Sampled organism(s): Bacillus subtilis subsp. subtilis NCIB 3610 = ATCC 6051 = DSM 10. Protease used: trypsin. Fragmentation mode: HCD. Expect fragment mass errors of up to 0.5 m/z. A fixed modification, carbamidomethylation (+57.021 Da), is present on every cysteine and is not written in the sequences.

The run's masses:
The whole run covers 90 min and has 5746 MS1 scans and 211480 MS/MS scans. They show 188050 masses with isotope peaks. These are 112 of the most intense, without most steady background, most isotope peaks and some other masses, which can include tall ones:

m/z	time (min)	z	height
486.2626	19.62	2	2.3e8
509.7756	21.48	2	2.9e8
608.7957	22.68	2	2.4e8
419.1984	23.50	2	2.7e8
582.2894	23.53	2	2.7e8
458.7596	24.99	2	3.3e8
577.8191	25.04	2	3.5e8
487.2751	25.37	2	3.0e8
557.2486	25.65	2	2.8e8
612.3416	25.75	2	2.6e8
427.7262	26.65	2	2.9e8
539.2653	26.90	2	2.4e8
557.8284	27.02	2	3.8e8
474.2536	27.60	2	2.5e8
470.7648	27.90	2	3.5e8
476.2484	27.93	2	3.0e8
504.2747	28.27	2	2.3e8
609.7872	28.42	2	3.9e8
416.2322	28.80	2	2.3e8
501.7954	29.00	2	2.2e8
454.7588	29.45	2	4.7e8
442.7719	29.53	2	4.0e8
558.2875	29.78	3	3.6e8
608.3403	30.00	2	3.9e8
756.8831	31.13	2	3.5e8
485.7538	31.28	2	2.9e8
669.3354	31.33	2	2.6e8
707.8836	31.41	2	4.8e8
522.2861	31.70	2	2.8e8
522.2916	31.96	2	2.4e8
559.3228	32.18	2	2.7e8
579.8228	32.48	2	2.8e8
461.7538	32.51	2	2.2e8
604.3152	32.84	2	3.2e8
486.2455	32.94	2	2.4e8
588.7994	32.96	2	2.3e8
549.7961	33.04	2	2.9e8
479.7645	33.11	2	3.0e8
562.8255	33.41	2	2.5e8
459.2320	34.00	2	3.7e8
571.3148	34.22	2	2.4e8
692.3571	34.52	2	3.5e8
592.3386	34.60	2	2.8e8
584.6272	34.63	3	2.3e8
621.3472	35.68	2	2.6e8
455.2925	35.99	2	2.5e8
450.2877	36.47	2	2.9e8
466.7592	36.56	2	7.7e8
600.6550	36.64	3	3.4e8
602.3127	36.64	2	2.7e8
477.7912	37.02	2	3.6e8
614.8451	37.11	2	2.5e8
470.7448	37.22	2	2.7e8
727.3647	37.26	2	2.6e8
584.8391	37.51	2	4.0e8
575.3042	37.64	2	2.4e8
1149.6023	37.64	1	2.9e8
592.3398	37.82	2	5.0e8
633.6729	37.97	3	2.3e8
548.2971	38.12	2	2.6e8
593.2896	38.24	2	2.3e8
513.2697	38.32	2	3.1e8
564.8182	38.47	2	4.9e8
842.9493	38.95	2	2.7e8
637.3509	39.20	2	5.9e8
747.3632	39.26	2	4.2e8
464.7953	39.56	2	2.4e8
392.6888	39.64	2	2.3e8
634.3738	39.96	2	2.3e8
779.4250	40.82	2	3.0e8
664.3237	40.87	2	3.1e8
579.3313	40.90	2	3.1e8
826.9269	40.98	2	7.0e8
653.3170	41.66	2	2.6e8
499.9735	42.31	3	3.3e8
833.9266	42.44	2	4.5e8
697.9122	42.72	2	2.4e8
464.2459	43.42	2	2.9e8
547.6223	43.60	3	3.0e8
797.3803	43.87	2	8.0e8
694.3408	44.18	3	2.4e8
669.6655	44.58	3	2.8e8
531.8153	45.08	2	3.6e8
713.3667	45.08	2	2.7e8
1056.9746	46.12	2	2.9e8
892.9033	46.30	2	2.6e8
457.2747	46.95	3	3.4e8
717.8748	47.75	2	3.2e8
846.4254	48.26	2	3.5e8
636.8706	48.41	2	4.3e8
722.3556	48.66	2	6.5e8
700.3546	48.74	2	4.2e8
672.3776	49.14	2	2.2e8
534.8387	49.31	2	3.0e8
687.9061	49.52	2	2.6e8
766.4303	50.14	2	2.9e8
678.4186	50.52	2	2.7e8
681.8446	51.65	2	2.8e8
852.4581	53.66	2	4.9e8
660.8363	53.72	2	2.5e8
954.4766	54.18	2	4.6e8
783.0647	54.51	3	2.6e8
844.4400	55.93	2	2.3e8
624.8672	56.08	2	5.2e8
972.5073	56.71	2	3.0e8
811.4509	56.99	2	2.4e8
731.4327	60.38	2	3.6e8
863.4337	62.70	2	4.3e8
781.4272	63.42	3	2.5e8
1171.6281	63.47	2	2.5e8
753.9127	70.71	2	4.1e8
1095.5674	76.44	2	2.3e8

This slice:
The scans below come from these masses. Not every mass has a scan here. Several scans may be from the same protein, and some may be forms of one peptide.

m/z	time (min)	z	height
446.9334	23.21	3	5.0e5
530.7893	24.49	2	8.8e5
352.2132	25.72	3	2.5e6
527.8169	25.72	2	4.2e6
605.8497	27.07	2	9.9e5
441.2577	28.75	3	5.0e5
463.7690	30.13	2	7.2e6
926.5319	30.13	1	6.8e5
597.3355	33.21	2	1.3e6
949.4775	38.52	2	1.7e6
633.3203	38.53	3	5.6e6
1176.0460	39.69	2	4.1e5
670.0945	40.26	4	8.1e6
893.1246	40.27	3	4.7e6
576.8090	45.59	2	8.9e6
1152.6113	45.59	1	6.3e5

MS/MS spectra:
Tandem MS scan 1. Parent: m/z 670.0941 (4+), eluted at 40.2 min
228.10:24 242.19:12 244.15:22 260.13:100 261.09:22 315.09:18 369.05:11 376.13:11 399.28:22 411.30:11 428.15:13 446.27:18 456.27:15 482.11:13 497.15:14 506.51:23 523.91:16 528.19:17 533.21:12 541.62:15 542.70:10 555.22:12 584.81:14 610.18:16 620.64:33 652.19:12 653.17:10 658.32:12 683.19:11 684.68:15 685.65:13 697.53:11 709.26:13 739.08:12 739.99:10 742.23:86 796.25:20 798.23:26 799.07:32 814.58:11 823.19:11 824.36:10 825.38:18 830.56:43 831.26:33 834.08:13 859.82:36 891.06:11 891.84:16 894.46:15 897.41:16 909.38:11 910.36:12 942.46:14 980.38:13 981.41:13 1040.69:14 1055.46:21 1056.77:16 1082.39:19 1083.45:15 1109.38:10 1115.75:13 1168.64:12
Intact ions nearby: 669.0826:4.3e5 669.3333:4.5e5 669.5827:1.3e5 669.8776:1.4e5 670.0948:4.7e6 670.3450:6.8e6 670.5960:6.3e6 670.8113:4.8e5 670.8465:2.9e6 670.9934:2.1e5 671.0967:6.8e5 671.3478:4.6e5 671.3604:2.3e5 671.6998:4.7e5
What each peak is:
260.13 y2+ +LK
446.27 y4+ +AD
658.32 y6+ +PD
942.46 y8+ +QR
1055.46 y9+ +L
1168.64 y10+ +L
584.81 y10++
620.64 y11++ +A
742.23 y13++ +NE
834.08 y15++ +AL
891.06 y16++ +N
1040.69 y19++ +AEV
1109.38 y20++ +H
830.56 y24+++
798.23 b9+
897.41 b10+ +V
1082.39 b12+ +NA
242.19 y2-H2O+
428.15 y4-H2O+
228.10 b3-H2O+
1083.45 b12+ M+1
Best match: TSGAGSHAEVNALNEALLQRPDADLK
Match confidence: 0.99
Source protein: Toxin YwqJ (ywqJ, P96722)

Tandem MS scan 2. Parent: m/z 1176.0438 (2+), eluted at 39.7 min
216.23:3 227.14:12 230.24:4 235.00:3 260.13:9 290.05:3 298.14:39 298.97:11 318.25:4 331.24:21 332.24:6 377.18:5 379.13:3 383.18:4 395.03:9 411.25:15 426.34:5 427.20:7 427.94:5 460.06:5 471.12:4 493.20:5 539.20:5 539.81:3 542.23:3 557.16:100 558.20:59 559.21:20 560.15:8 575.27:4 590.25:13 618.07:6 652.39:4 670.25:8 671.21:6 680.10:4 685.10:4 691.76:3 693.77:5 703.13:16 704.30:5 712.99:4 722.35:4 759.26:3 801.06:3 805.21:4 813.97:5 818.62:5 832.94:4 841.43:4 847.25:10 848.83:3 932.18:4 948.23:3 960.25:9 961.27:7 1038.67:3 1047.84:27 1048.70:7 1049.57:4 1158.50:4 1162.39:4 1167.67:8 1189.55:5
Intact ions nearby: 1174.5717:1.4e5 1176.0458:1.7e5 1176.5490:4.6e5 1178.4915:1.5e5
What each peak is:
260.13 y2+ +LK
331.24 y3+ +A
460.06 y4+ +E
557.16 y5+ +P
670.25 y6+ +I
1162.39 y10+
1047.84 y17++
395.03 b3+ +CPH
847.25 b6+ +CEY
960.25 b7+ +I
1189.55 b9+ +TQ
703.13 b11++ +NT
539.20 y5-H2O+
377.18 b3-H2O+
Best match: CPHCEYITQNTNYIPEALK
Match confidence: 0.99
Source protein: Toxin YwqJ (ywqJ, P96722)

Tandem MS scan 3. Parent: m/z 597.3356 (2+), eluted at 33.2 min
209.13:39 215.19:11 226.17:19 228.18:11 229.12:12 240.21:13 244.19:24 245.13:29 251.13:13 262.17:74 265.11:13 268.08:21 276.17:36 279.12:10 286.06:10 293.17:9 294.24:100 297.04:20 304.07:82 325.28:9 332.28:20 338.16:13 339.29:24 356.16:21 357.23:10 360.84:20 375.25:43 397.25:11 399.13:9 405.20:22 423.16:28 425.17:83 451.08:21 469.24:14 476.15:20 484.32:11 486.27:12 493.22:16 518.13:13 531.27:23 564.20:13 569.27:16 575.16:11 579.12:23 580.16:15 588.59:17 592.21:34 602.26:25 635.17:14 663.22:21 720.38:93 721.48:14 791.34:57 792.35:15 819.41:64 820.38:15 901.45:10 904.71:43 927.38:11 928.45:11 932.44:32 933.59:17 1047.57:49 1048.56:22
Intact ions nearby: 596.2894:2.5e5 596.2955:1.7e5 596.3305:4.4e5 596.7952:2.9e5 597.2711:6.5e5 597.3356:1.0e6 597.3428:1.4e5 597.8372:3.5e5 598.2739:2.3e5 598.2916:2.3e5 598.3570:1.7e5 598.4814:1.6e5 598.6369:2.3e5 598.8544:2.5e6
What each peak is:
262.17 y2+ +DK
375.25 y3+ +L
531.27 y5+ +GV
602.26 y6+ +A
268.08 b2+ +(pyro)-QR
325.28 b3+ +G
493.22 b5+ +PA
592.21 b6+ +V
663.22 b7+ +A
720.38 b8+ +G
819.41 b9+ +V
932.44 b10+ +L
1047.57 b11+ +D
244.19 y2-H2O+
245.13 y2-NH3+
251.13 b2-NH3+
405.20 b4-NH3+
476.15 b5-NH3+
575.16 b6-NH3+
240.21 a2+
297.04 a3+
588.59 parent-H2O++
721.48 b8+ M+1
820.38 b9+ M+1
933.59 b10+ M+1
1048.56 b11+ M+1
Best match: (pyro)-QRGPAVAGVLDK
Match confidence: 0.99
Source protein: Toxin YwqJ (ywqJ, P96722)

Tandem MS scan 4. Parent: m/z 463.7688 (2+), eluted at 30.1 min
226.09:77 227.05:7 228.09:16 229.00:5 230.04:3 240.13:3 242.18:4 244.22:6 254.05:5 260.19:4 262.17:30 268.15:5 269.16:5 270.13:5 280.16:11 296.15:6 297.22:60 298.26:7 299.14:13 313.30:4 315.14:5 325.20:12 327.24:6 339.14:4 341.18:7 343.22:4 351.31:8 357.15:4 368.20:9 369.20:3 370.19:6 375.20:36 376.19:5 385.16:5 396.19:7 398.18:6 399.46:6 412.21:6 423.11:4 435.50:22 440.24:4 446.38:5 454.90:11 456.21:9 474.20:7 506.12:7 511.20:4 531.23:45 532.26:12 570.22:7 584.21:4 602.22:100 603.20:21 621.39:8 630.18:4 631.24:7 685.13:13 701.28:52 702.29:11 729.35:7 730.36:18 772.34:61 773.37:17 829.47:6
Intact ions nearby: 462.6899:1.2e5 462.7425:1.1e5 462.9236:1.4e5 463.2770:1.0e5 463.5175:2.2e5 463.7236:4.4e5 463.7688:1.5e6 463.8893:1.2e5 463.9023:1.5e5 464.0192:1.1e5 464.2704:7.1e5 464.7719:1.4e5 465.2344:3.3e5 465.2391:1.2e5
Against scan 3, the neutral mass is about 267.13 Da lighter. Shared peaks include scan 3's y2+, y3+, y5+ and y6+. Shifted by that mass: scan 3's b5+ to 226.09 (b3+ here), b6+ to 325.20 (b4+ here), b7+ to 396.19 (b5+ here).
What each peak is:
262.17 y2+ +DK
375.20 y3+ +L
474.20 y4+ +V
531.23 y5+ +G
602.22 y6+ +A
701.28 y7+ +V
772.34 y8+ +A
435.50 y9++ +P
226.09 b3+ +GPA
325.20 b4+ +V
396.19 b5+ +A
357.15 y3-H2O+
456.21 y4-H2O+
584.21 y6-H2O+
297.22 a4+
368.20 a5+
454.90 parent-H2O++
376.19 y3+ M+1
532.26 y5+ M+1
603.20 y6+ M+1
702.29 y7+ M+1
773.37 y8+ M+1
Best match: GPAVAGVLDK
Match confidence: 0.99
Source protein: Toxin YwqJ (ywqJ, P96722)

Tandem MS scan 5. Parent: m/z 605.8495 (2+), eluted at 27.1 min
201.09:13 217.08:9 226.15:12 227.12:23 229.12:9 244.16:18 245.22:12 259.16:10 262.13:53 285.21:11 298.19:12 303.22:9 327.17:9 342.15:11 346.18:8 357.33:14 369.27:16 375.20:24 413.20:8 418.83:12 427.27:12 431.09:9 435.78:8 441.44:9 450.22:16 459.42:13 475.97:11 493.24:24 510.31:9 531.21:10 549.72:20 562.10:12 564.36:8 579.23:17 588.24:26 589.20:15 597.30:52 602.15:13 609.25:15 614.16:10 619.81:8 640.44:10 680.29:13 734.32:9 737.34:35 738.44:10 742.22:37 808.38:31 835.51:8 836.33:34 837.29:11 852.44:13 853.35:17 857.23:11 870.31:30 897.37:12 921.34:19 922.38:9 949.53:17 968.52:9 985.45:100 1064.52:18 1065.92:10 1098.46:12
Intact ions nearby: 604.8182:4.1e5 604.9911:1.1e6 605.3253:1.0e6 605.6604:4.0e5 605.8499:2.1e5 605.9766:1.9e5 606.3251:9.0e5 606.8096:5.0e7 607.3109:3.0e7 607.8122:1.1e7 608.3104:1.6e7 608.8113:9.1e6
Against scan 3, this peptide measures about 17.03 Da heavier. The peaks in common include scan 3's y2+, y3+, y5+ and y6+. Shifted by that mass: that scan's b2+ to 285.21, b3+ to 342.15, b5+ to 510.31, b6+ to 609.25, b7+ to 680.29.
What each peak is:
262.13 y2+ +DK
375.20 y3+ +L
531.21 y5+ +GV
602.15 y6+ +A
285.21 b2+ +QR
342.15 b3+ +G
510.31 b5+ +PA
609.25 b6+ +V
680.29 b7+ +A
737.34 b8+ +G
836.33 b9+ +V
949.53 b10+ +L
1064.52 b11+ +D
852.44 y9-NH3+
493.24 b5-NH3+
738.44 b8+ M+1
837.29 b9+ M+1
Best match: QRGPAVAGVLDK
Match confidence: 0.99
Source protein: Toxin YwqJ (ywqJ, P96722)

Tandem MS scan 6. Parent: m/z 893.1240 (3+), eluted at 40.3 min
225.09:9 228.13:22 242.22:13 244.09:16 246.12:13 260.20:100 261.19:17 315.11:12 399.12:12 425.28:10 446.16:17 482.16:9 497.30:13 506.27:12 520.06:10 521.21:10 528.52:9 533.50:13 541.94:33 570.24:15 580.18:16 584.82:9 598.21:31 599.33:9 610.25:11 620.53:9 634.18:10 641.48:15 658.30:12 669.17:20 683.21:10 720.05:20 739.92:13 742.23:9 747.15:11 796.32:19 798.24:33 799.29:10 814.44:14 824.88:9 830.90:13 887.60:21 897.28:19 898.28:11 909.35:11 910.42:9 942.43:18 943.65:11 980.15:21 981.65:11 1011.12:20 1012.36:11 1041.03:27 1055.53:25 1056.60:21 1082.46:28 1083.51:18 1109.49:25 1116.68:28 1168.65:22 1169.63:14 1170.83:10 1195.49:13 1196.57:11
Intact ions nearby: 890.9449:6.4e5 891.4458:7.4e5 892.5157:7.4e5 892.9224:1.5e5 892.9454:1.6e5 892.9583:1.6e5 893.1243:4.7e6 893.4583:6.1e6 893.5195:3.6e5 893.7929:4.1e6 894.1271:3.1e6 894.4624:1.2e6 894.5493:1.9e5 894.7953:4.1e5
Same neutral mass as scan 1, at another charge and at about the same time. The peaks in common include scan 1's y6+, y8+, y9+, y10+, y10++, y11++, y19++ and y20++.
What each peak is:
260.20 y2+ +LK
446.16 y4+ +AD
658.30 y6+ +PD
814.44 y7+ +R
942.43 y8+ +Q
1055.53 y9+ +L
1168.65 y10+ +L
584.82 y10++
620.53 y11++ +A
1041.03 y19++
1109.49 y20++ +H
246.12 b3+ +TSG
669.17 b8+
798.24 b9+ +E
897.28 b10+ +V
506.27 b11++ +N
1082.46 b12+ +A
541.94 b12++
1195.49 b13+ +L
720.05 b15++ +NE
1116.68 b22++
796.32 y7-H2O+
580.18 b7-H2O+
570.24 a7+
598.21 b7+ or b13++
799.29 b9+ M+1
898.28 b10+ M+1
1056.60 y9+ M+1
1083.51 b12+ M+1
1169.63 y10+ M+1
1196.57 b13+ M+1
Best match: TSGAGSHAEVNALNEALLQRPDADLK
Match confidence: 0.99
Source protein: Toxin YwqJ (ywqJ, P96722)

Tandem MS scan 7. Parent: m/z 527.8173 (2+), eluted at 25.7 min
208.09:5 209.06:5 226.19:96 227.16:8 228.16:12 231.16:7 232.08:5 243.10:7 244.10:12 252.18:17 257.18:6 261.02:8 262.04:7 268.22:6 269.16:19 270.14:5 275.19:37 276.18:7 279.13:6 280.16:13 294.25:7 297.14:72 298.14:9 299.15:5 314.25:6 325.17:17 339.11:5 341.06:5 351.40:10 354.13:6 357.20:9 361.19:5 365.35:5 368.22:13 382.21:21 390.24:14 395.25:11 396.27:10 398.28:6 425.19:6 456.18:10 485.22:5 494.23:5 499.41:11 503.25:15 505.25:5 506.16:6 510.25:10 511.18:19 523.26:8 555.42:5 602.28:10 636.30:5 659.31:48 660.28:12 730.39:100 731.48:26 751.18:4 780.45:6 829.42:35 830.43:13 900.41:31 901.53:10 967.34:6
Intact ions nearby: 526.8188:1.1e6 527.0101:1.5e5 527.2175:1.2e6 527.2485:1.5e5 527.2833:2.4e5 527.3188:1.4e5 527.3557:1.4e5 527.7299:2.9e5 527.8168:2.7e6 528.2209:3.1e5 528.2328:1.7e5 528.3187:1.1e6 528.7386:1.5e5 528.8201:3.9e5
Compared with scan 4, the neutral mass is about 128.10 Da heavier. The peaks in common include scan 4's b3+ and b4+. Shifted by that mass: that scan's y2+ to 390.24 (y3+ here), y3+ to 503.25 (y4+ here), y4+ to 602.28 (y5+ here), y5+ to 659.31 (y6+ here), y6+ to 730.39 (y7+ here).
What each peak is:
275.19 y2+ +KK
390.24 y3+ +D
503.25 y4+ +L
602.28 y5+ +V
659.31 y6+ +G
730.39 y7+ +A
829.42 y8+ +V
900.41 y9+ +A
499.41 y10++ +P
226.19 b3+ +GPA
325.17 b4+ +V
780.45 b9+
257.18 y2-H2O+
485.22 y4-H2O+
208.09 b3-H2O+
297.14 a4+
368.22 a5+
425.19 a6+
660.28 y6+ M+1
731.48 y7+ M+1
830.43 y8+ M+1
901.53 y9+ M+1
Best match: GPAVAGVLDKK
Match confidence: 0.99
Source protein: Toxin YwqJ (ywqJ, P96722)

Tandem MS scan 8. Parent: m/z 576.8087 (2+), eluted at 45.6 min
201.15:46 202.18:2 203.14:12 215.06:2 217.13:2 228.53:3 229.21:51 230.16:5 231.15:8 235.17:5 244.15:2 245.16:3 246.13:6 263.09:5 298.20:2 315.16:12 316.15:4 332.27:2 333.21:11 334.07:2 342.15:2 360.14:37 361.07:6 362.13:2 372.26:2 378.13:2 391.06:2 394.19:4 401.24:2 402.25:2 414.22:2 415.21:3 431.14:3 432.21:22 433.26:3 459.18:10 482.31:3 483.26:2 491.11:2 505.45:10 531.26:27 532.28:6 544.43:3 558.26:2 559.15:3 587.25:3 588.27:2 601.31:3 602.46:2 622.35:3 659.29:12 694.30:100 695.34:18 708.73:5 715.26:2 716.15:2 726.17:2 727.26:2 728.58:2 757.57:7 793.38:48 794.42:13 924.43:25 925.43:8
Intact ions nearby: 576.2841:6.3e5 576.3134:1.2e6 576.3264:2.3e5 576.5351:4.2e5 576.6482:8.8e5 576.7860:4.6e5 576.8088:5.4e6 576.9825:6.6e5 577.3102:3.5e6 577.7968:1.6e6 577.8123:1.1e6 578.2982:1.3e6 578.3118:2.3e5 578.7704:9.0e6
What each peak is:
246.13 y2+ +AR
333.21 y3+ +S
432.21 y4+ +V
531.26 y5+ +V
694.30 y6+ +Y
793.38 y7+ +V
924.43 y8+ +M
229.21 b2+ +DL
360.14 b3+ +M
459.18 b4+ +V
622.35 b5+ +Y
315.16 y3-H2O+
415.21 y4-NH3+
201.15 a2+
332.27 a3+
431.14 a4+
361.07 b3+ M+1
433.26 y4+ M+1
532.28 y5+ M+1
695.34 y6+ M+1
794.42 y7+ M+1
925.43 y8+ M+1
Best match: DLMVYVVSAR
Match confidence: 0.99
Source protein: Toxin YwqJ (ywqJ, P96722)

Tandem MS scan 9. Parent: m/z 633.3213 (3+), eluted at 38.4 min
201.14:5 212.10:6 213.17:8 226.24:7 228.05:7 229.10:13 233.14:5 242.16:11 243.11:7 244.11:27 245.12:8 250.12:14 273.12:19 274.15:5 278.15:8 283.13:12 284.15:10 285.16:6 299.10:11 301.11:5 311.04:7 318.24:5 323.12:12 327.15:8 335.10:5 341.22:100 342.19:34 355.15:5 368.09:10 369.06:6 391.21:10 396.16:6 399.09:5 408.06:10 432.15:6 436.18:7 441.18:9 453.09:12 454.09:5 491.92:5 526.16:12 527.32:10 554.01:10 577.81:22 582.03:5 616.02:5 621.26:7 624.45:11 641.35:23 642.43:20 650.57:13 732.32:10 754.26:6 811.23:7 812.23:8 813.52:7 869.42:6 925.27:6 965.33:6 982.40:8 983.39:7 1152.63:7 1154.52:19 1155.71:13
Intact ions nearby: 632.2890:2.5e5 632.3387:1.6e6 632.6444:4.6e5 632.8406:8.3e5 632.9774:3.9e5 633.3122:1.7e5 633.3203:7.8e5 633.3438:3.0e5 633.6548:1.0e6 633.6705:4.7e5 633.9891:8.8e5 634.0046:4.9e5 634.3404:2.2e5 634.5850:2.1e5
What each peak is:
244.11 y2+ +PK
341.22 y3+ +P
641.35 y6+ +DGK
982.40 y9+ +NNI
491.92 y9++
1152.63 y11+ +GI
650.57 y12++ +F
732.32 y13++ +Y
813.52 y14++ +Y
273.12 b3+ +TGN
436.18 b4+ +Y
323.12 y3-H2O+
Best match: TGNYYFGINNIDGKPPK
Match confidence: 0.99
Source protein: Toxin YwqJ (ywqJ, P96722)

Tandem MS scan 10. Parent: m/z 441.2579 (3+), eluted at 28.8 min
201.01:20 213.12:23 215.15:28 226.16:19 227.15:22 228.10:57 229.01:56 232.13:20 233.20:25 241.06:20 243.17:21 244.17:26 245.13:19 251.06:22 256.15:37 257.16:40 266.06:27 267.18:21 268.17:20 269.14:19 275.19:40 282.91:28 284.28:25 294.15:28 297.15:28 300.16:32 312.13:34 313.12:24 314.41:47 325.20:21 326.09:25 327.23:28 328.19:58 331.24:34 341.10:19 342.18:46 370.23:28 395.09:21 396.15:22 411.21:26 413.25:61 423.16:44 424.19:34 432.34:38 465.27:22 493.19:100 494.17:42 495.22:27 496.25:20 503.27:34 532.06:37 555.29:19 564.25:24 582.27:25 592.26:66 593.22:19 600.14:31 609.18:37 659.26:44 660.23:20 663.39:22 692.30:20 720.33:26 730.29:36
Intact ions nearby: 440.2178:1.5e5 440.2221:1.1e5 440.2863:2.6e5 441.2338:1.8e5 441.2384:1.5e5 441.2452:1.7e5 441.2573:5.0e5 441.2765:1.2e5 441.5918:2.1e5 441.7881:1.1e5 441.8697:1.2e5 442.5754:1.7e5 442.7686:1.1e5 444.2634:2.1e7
Against scan 3, the neutral mass is about 128.10 Da heavier. Shared peaks include that scan's b3+, b5+, b6+, b7+ and b8+. Shifted by that mass: that scan's y3+ to 503.27 (y4+ here), y5+ to 659.26 (y6+ here), y6+ to 730.29 (y7+ here).
What each peak is:
275.19 y2+ +KK
503.27 y4+ +LD
659.26 y6+ +GV
730.29 y7+ +A
325.20 b3+ +(pyro)-QRG
493.19 b5+ +PA
592.26 b6+ +V
663.39 b7+ +A
720.33 b8+ +G
257.16 y2-H2O+
251.06 b2-NH3+
297.15 a3+ or b6++
494.17 b5+ M+1
593.22 b6+ M+1
660.23 y6+ M+1
Best match: (pyro)-QRGPAVAGVLDKK
Match confidence: 0.99
Source protein: Toxin YwqJ (ywqJ, P96722)

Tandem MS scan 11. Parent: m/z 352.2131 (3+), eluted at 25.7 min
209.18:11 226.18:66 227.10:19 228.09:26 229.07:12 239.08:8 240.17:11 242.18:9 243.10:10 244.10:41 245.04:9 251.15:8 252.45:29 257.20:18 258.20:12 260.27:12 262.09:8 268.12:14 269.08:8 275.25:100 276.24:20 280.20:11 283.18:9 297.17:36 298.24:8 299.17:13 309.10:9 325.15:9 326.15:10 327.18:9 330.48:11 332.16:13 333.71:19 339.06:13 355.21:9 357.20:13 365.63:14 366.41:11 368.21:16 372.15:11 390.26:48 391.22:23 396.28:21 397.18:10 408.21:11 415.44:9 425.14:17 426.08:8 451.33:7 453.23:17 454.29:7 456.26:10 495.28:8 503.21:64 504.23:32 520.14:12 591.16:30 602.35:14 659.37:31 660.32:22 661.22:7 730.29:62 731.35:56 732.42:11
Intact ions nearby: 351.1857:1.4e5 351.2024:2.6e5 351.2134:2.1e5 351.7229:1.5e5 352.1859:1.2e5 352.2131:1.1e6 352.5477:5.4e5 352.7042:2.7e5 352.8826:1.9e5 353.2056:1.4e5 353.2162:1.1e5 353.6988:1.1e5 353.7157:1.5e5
Same neutral mass as scan 7, in a different charge state and at about the same time. The peaks in common include scan 7's b3+, b4+, y2+, y3+, y4+, y5+ and y6+.
What each peak is:
275.25 y2+ +KK
390.26 y3+ +D
503.21 y4+ +L
602.35 y5+ +V
659.37 y6+ +G
330.48 y6++
365.63 y7++ +A
415.44 y8++ +V
226.18 b3+ +GPA
325.15 b4+ +V
396.28 b5+ +A
453.23 b6+ +G
257.20 y2-H2O+
Best match: GPAVAGVLDKK
Match confidence: 0.99
Source protein: Toxin YwqJ (ywqJ, P96722)

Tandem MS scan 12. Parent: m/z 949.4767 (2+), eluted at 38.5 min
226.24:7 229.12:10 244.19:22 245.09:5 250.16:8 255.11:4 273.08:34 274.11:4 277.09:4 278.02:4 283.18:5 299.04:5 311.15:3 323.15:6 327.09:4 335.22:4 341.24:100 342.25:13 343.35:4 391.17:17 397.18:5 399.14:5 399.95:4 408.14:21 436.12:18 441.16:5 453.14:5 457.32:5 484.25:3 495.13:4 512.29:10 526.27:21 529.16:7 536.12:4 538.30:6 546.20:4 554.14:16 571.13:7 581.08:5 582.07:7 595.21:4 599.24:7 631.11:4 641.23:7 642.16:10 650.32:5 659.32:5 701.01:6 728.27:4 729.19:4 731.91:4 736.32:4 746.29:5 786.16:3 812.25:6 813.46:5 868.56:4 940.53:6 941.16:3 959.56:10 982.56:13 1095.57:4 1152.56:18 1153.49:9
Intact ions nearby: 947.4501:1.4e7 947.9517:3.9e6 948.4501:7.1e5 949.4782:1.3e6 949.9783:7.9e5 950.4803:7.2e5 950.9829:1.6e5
Same neutral mass as scan 9, in a different charge state and at about the same time. The peaks in common include scan 9's b4+, y2+, y3+, y6+, y9+, y11+, y12++ and y13++.
What each peak is:
244.19 y2+ +PK
341.24 y3+ +P
526.27 y5+ +GK
641.23 y6+ +D
868.56 y8+ +NI
982.56 y9+ +N
1095.57 y10+ +I
1152.56 y11+ +G
650.32 y12++ +F
731.91 y13++ +Y
273.08 b3+ +TGN
436.12 b4+ +Y
599.24 b5+ +Y
746.29 b6+ +F
323.15 y3-H2O+
736.32 y7-H2O+
255.11 b3-H2O+
728.27 b6-H2O+
729.19 b6-NH3+
408.14 a4+
571.13 a5+
940.53 parent-H2O++
1153.49 y11+ M+1
Best match: TGNYYFGINNIDGKPPK
Match confidence: 0.99
Source protein: Toxin YwqJ (ywqJ, P96722)

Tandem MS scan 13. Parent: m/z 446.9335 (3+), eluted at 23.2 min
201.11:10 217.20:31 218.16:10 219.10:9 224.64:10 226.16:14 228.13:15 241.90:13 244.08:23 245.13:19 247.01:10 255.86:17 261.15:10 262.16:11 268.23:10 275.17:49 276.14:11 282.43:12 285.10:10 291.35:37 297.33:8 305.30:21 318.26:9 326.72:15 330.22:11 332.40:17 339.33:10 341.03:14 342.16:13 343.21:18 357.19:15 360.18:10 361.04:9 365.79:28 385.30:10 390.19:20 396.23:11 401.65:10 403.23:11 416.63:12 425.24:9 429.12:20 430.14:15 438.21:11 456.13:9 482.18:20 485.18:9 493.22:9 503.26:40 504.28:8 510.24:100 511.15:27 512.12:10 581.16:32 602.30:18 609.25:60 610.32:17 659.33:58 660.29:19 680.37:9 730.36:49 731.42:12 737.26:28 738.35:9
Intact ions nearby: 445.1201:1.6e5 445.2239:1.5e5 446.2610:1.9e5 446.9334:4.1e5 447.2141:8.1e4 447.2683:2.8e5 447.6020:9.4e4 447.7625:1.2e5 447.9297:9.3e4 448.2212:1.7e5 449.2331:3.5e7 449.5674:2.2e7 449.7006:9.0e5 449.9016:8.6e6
Against scan 10, the neutral mass is about 17.03 Da heavier. The peaks in common include scan 10's y2+, y4+, y6+ and y7+. Shifted by that mass: scan 10's b5+ to 510.24, b6+ to 609.25, b7+ to 680.37, b8+ to 737.26.
What each peak is:
275.17 y2+ +KK
390.19 y3+ +D
503.26 y4+ +L
602.30 y5+ +V
659.33 y6+ +G
330.22 y6++
730.36 y7+ +A
365.79 y7++
285.10 b2+ +QR
510.24 b5+ +GPA
609.25 b6+ +V
305.30 b6++
680.37 b7+ +A
737.26 b8+ +G
493.22 b5-NH3+
504.28 y4+ M+1
511.15 b5+ M+1
610.32 b6+ M+1
660.29 y6+ M+1
731.42 y7+ M+1
738.35 b8+ M+1
Best match: QRGPAVAGVLDKK
Match confidence: 0.99
Source protein: Toxin YwqJ (ywqJ, P96722)

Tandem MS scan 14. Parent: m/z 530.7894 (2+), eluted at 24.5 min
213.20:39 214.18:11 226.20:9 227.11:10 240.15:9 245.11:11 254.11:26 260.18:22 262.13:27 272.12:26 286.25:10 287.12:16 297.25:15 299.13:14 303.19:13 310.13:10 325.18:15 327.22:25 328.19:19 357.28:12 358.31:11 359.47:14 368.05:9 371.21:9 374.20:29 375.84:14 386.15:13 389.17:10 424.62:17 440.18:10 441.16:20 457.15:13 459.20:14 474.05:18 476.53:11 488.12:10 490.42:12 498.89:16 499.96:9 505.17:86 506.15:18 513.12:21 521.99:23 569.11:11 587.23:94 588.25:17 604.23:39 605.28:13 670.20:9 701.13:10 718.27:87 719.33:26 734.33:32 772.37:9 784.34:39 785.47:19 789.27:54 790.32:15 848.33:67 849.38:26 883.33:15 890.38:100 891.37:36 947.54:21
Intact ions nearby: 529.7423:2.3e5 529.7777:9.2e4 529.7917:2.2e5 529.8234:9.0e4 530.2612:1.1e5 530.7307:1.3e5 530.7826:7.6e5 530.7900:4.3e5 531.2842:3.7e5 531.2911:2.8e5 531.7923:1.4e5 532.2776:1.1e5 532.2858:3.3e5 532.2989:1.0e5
What each peak is:
260.18 y2+ +LK
389.17 y3+ +E
490.42 y4+ +T
587.23 y5+ +P
734.33 y6+ +M(ox)
848.33 y7+ +N
947.54 y8+ +V
213.20 b2+ +IV
327.22 b3+ +N
371.21 y3-H2O+
310.13 b3-NH3+
457.15 b4-NH3+
784.34 b7-NH3+
299.13 a3+
521.99 parent-H2O++
588.25 y5+ M+1
785.47 b7-NH3+ M+1
849.38 y7+ M+1
Best match: IVNM(ox)PTELK
Match confidence: 0.99
Source protein: Toxin YwqJ (ywqJ, P96722)

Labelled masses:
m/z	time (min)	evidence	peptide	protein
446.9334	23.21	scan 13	QRGPAVAGVLDKK	ywqJ
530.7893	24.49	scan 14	IVNM(ox)PTELK	ywqJ
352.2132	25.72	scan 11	GPAVAGVLDKK	ywqJ
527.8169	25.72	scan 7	GPAVAGVLDKK	ywqJ
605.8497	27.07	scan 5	QRGPAVAGVLDK	ywqJ
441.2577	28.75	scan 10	(pyro)-QRGPAVAGVLDKK	ywqJ
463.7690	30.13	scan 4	GPAVAGVLDK	ywqJ
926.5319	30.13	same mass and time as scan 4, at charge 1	GPAVAGVLDK	ywqJ
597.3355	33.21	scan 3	(pyro)-QRGPAVAGVLDK	ywqJ
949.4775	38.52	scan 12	TGNYYFGINNIDGKPPK	ywqJ
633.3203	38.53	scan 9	TGNYYFGINNIDGKPPK	ywqJ
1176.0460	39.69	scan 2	CPHCEYITQNTNYIPEALK	ywqJ
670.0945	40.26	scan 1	TSGAGSHAEVNALNEALLQRPDADLK	ywqJ
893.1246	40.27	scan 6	TSGAGSHAEVNALNEALLQRPDADLK	ywqJ
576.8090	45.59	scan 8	DLMVYVVSAR	ywqJ
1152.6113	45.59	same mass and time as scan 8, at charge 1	DLMVYVVSAR	ywqJ

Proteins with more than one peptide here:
- Scans 1, 2, 3, 4, 5, 6, 7, 8, 9, 10, 11, 12, 13 and 14: 9 peptides of Toxin YwqJ (ywqJ, P96722). These scans cover residues 478-507, 517-525, 531-566 and 581-599 of its 602 residues.